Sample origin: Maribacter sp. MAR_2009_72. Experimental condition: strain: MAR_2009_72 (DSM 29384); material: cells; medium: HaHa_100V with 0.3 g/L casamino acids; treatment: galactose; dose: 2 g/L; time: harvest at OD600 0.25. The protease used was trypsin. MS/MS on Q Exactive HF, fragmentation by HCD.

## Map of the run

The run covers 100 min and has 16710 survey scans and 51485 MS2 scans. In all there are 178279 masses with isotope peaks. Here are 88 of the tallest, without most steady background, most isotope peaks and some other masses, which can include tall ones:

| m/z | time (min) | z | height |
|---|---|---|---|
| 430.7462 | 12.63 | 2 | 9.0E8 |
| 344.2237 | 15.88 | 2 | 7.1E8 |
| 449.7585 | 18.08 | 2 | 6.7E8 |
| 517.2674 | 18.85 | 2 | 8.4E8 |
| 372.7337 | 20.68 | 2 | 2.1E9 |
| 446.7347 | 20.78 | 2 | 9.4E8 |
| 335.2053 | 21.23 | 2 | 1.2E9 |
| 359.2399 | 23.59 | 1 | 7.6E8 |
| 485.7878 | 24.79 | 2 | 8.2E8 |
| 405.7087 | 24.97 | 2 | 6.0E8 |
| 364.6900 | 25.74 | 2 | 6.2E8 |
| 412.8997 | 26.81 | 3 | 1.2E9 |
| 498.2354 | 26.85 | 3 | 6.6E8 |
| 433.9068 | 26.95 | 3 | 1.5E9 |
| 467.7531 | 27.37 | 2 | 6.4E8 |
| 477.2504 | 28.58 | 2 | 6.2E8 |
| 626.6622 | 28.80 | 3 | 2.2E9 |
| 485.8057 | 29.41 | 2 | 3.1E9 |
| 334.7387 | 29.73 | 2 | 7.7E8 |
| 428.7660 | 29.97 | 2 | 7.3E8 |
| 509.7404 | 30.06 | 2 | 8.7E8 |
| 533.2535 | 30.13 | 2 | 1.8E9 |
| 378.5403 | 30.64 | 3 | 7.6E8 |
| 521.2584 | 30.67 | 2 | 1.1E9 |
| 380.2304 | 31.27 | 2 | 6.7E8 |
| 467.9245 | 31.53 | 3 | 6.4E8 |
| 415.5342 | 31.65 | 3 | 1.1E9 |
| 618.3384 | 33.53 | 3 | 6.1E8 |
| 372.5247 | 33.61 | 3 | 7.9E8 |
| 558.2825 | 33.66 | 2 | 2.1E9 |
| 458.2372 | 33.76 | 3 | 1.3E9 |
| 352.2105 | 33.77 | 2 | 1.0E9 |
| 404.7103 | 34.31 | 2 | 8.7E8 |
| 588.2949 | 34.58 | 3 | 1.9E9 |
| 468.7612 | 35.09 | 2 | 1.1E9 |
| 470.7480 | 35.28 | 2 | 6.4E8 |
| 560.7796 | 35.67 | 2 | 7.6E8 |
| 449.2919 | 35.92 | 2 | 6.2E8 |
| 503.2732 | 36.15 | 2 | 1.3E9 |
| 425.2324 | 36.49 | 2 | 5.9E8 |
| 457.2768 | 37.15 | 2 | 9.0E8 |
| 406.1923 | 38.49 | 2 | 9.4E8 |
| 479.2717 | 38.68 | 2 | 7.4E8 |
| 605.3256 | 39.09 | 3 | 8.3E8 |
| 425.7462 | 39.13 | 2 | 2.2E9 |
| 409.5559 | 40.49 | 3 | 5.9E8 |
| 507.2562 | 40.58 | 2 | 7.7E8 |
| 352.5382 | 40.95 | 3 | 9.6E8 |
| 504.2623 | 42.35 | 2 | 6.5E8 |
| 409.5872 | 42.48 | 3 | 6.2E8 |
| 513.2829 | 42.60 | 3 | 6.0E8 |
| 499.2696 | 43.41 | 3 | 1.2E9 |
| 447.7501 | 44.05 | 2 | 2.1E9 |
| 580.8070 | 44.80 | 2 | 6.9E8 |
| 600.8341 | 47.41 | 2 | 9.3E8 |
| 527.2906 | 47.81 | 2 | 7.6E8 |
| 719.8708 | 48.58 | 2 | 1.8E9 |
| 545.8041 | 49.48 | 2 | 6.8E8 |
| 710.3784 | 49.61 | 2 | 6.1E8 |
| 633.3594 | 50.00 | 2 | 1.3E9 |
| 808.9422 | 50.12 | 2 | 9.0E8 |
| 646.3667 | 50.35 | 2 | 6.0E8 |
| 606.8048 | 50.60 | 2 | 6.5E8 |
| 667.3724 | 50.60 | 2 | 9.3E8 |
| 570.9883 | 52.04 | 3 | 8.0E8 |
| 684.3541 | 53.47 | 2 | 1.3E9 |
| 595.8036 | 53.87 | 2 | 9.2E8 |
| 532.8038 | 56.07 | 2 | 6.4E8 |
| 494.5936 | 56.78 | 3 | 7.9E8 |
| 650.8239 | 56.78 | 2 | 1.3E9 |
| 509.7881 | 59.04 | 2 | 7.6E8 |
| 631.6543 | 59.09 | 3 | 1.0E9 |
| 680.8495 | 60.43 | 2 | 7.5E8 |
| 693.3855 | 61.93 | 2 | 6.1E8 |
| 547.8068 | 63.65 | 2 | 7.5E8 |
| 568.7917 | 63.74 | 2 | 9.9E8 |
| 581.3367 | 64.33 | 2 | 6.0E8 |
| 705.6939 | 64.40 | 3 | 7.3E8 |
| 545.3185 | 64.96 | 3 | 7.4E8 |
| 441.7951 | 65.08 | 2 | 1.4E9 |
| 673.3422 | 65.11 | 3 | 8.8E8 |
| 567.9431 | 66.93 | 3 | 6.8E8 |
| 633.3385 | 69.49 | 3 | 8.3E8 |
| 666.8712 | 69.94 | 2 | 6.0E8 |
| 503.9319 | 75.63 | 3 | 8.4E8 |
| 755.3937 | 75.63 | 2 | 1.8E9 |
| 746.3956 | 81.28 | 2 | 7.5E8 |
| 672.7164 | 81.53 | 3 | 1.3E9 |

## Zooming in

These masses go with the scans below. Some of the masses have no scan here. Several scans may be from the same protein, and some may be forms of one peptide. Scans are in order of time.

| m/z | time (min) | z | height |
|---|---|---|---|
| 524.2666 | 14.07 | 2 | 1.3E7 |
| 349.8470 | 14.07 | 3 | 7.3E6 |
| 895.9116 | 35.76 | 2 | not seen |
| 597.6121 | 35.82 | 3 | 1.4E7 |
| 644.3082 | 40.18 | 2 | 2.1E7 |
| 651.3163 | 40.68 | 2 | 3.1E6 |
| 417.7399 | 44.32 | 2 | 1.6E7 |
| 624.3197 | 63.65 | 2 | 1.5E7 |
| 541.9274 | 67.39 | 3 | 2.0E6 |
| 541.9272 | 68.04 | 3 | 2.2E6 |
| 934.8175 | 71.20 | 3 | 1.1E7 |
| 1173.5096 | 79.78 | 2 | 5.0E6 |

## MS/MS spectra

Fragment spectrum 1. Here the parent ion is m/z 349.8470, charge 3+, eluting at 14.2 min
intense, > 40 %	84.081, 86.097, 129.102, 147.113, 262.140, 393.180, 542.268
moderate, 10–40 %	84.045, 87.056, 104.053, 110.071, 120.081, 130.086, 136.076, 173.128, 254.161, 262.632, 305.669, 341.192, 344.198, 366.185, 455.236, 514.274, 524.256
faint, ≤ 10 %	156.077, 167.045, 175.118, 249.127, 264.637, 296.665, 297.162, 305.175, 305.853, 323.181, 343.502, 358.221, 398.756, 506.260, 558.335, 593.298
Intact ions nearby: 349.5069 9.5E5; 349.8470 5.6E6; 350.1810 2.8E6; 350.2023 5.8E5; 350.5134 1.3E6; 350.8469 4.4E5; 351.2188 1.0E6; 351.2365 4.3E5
Identified fragments: imm. L/I (86.10), imm. K-NH3 (84.08), y3 (393.18), y1-H2O (129.10), y1 (147.11), b5 (542.27), y2 (262.14), y1-NH3 (130.09), b2 (254.16), b4 (455.24), a5 (514.27), imm. M (104.05), imm. N (87.06), b5-H2O (524.26), b5-H2O++ (262.63), b3 (341.19), y4 (506.26), b3-H2O (323.18), y5 (593.30)
Shortlist:
  RPSNSIMDK: almost certain

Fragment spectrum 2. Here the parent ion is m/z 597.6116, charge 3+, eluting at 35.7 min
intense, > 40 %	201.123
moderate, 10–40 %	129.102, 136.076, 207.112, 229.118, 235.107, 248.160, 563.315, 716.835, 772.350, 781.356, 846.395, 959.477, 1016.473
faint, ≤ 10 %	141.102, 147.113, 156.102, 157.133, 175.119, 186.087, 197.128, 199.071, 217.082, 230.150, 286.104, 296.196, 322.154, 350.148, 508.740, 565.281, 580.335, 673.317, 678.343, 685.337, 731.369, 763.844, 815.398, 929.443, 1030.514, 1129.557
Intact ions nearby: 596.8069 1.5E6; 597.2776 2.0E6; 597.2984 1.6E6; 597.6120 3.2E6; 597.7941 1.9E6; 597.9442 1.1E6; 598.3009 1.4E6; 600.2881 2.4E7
Identified fragments: a2 (201.12), b2 (229.12), y14++ (781.36), y9 (1016.47), y13++ (716.84), y14-H2O++ (772.35), y5 (563.32), y10++ (565.28), y7 (815.40), y1 (175.12), y6 (678.34), y8 (929.44), y12++ (673.32), y9++ (508.74), y10 (1129.56), int(ES) (217.08), int(ES-H2O) (199.07)
Shortlist:
  DIESSELSNHDSSTLR isolated at M+1: almost certain

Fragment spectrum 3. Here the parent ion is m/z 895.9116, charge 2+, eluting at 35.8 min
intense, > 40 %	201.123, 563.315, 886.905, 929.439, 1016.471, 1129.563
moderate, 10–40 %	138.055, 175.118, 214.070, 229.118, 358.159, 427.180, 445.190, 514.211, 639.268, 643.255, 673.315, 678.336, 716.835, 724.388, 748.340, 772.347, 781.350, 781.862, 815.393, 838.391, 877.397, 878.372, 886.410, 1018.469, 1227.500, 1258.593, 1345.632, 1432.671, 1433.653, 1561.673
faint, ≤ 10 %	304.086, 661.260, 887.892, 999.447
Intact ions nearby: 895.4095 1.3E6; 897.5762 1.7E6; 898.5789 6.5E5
Identified fragments: y9 (1016.47), a2 (201.12), y8 (929.44), y5 (563.32), y10 (1129.56), p-NH3++ (886.91), y13++ (716.84), y14++ (781.35), b2 (229.12), y7 (815.39), b3 (358.16), y13 (1432.67), y6 (678.34), y1 (175.12), p-H2O++ (886.41), y12 (1345.63), y11 (1258.59), b6-H2O (643.26), b4 (445.19), y14-H2O++ (772.35), y14 (1561.67), y12++ (673.32), b5-H2O (514.21), b4-H2O (427.18), b11 (1227.50), b6 (661.26), y9-NH3 (999.45)
Shortlist:
  DIESSELSNHDSSTLR isolated at M+1: almost certain

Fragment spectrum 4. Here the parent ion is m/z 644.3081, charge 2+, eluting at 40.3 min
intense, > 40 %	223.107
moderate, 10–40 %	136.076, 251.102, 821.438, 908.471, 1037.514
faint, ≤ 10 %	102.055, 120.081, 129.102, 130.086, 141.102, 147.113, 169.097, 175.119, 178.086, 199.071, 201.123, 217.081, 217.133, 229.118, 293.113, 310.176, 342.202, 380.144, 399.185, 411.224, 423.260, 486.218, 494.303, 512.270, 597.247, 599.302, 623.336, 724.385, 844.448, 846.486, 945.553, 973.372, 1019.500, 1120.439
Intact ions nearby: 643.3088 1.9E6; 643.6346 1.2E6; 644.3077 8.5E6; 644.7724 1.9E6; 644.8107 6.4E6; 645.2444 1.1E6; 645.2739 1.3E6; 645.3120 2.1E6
Identified fragments: a2 (223.11), b2 (251.10), y7 (821.44), y8 (908.47), imm. Y (136.08), y9 (1037.51), y7++ (411.22), b3 (380.14), y1-H2O (129.10), int(PTEA) (399.19), y9-H2O (1019.50), y1 (147.11), y2 (310.18), y4 (494.30), y3 (423.26), imm. E (102.06), int(ES-H2O) (199.07), y6 (724.39), int(YE) (293.11), int(PTEAL) (512.27), y1-NH3 (130.09), int(ES) (217.08), y5 (623.34)
Shortlist:
  SYESPTEALYK: almost certain

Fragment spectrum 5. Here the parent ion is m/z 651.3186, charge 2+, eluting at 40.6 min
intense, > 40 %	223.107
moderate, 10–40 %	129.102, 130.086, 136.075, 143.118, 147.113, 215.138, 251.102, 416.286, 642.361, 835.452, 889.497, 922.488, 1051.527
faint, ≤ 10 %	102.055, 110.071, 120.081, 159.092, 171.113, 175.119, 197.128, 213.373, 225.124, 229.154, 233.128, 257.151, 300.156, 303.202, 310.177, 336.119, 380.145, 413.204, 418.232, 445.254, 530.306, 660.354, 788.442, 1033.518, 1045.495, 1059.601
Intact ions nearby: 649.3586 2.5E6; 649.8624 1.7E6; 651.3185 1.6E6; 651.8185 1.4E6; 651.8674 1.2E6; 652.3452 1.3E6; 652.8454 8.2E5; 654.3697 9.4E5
Compared with scan 4, this peptide measures about 14.02 Da heavier. Shared peaks include that scan's b2, b3, y1 and y2. Moved by the same mass, divided by the ion's charge: scan 4's y7 to 835.45, y7++ to 418.23, y8 to 922.49, y9 to 1051.53.
Identified fragments: a2 (223.11), y1-H2O (129.10), imm. Y (136.08), b2 (251.10), y1 (147.11), y7 (835.45), y8 (922.49), y9 (1051.53), y1-NH3 (130.09), y7++ (418.23), int(PTE[+14.0157]A) (413.20), b3 (380.15), y2 (310.18), imm. E (102.06), y9-H2O (1033.52)
Shortlist:
  SYESPTE[+14.0157]ALYK: highly likely

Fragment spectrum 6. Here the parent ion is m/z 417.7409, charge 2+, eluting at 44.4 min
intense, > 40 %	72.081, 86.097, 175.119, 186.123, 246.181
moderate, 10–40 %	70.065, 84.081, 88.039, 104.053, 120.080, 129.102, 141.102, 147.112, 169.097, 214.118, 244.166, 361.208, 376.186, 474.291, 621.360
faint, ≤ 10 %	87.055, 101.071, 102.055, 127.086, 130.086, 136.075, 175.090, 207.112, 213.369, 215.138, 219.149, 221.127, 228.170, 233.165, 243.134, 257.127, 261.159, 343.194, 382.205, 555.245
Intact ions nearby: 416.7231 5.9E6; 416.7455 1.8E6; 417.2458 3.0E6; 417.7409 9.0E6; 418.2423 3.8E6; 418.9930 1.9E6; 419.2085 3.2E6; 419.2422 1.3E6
Identified fragments: a2 (186.12), y2 (246.18), imm. V (72.08), imm. L/I (86.10), imm. F (120.08), y5 (621.36), int(FLD) (376.19), y1-H2O (129.10), y1 (147.11), b2 (214.12), y4 (474.29), y3 (361.21), imm. D (88.04), imm. K-NH3 (84.08), y1-NH3 (130.09), a1 (87.06), int(FL) (261.16), y3-H2O (343.19), int(FL-CO) (233.17), y2-H2O (228.17)
Shortlist:
  NVFLDVK: highly likely

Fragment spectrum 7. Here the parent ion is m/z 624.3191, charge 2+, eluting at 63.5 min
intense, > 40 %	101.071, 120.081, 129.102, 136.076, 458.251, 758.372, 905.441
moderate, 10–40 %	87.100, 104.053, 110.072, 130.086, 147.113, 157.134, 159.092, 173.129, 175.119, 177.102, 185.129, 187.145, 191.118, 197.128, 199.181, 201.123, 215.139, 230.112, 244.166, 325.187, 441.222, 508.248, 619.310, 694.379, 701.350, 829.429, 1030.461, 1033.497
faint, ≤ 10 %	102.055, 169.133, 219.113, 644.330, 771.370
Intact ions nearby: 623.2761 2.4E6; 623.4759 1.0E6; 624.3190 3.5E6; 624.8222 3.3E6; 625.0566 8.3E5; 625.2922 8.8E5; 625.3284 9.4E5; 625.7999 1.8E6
Identified fragments: imm. F (120.08), y6 (758.37), y7 (905.44), y3 (458.25), imm. Q (101.07), imm. W (159.09), y1 (175.12), a2 (187.15), b2-H2O (197.13), int(TQ) (230.11), y8 (1033.50), b3-H2O (325.19), b2 (215.14), y3-NH3 (441.22), y5 (701.35), y4 (644.33)
Shortlist:
  LTQFGGWPWR: almost certain

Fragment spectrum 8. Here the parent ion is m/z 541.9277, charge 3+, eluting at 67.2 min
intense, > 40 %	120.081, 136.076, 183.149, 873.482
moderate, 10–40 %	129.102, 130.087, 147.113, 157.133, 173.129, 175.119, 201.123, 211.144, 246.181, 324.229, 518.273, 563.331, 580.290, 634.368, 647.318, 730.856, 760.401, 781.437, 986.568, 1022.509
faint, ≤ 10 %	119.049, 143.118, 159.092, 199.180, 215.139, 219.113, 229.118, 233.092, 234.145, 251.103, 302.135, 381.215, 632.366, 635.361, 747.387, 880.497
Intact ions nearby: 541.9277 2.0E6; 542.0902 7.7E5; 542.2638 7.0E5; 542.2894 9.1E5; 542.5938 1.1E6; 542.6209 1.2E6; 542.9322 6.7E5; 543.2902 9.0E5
Identified fragments: imm. Y (136.08), imm. F (120.08), y1-H2O (129.10), y1 (147.11), y1-NH3 (130.09), y10 (1022.51), y2 (246.18), y11++ (580.29), y14++ (730.86), y6 (632.37), a2 (251.10), y7 (747.39)
Shortlist:
  YDSVHGAFDGTVEVK: highly likely
Likely also present: SDVFAFLQR/2 at m/z 541.79, with y1 (175.12), b3 (302.14), y4 (563.33), y5 (634.37), y6 (781.44), y7 (880.50)

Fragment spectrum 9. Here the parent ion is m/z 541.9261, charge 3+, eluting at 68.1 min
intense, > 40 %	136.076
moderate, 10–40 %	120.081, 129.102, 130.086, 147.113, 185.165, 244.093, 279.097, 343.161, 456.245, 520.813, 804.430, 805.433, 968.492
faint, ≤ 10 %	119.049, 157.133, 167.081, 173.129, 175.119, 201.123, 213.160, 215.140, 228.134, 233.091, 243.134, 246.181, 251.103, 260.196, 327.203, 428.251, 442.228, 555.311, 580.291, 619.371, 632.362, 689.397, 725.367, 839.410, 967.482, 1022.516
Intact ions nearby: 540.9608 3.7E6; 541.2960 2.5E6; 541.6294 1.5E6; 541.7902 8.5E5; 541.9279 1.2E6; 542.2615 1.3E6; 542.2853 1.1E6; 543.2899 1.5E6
Same precursor as scan 8. Recurring here: scan 8's y1, y2, y6, y10 and y11++.
Identified fragments: imm. Y (136.08), imm. F (120.08), y1-H2O (129.10), y1 (147.11), y1-NH3 (130.09), b2 (279.10), int(TV-CO) (173.13), y11++ (580.29), a2 (251.10), y2 (246.18), y10 (1022.52), int(TV) (201.12), y6 (632.36)
Shortlist:
  YDSVHGAFDGTVEVK: highly likely

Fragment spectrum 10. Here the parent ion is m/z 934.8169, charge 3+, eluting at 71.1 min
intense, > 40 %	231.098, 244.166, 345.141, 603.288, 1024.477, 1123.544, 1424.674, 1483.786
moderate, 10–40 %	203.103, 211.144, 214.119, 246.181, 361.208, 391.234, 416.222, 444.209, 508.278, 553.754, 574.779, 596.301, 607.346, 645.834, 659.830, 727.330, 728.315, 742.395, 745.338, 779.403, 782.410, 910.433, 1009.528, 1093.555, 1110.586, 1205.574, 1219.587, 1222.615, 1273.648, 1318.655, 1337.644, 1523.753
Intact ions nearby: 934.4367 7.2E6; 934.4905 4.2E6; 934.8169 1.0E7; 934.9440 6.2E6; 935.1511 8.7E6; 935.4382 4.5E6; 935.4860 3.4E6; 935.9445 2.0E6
Identified fragments: y12 (1483.79), b11++ (603.29), y2 (244.17), y10 (1273.65), b12 (1318.66), y9 (1110.59), y3 (391.23), b12++ (659.83), y12++ (742.40), y6 (782.41), b10++ (574.78), y9-NH3 (1093.56), b11 (1205.57), y8 (1009.53)
Shortlist:
  VPSNWELQGHGIPIYTNIEYVFPK isolated at M+1: highly likely

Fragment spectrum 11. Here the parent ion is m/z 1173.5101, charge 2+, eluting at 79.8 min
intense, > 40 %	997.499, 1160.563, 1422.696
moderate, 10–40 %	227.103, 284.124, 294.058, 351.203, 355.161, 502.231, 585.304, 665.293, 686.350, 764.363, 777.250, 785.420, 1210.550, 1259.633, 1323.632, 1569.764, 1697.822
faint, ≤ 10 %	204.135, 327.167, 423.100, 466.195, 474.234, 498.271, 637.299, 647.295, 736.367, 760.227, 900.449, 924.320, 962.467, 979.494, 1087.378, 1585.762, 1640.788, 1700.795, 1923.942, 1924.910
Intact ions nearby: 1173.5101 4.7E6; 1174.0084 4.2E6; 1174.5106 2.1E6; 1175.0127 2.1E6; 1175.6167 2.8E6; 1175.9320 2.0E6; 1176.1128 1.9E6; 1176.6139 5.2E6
Identified fragments: none made
Shortlist: none found

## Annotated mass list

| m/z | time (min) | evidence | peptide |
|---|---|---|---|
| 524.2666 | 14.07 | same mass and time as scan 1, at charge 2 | RPSNSIMDK |
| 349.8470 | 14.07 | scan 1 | RPSNSIMDK |
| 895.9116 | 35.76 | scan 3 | DIESSELSNHDSSTLR isolated at M+1 |
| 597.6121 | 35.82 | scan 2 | DIESSELSNHDSSTLR isolated at M+1 |
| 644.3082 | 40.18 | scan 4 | SYESPTEALYK |
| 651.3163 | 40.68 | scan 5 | SYESPTE[+14.0157]ALYK |
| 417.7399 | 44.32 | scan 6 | NVFLDVK |
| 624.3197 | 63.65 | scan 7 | LTQFGGWPWR |
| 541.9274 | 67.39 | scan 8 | YDSVHGAFDGTVEVK |
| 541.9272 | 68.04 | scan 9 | YDSVHGAFDGTVEVK |
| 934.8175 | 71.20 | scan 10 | VPSNWELQGHGIPIYTNIEYVFPK isolated at M+1 |
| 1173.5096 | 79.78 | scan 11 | no label |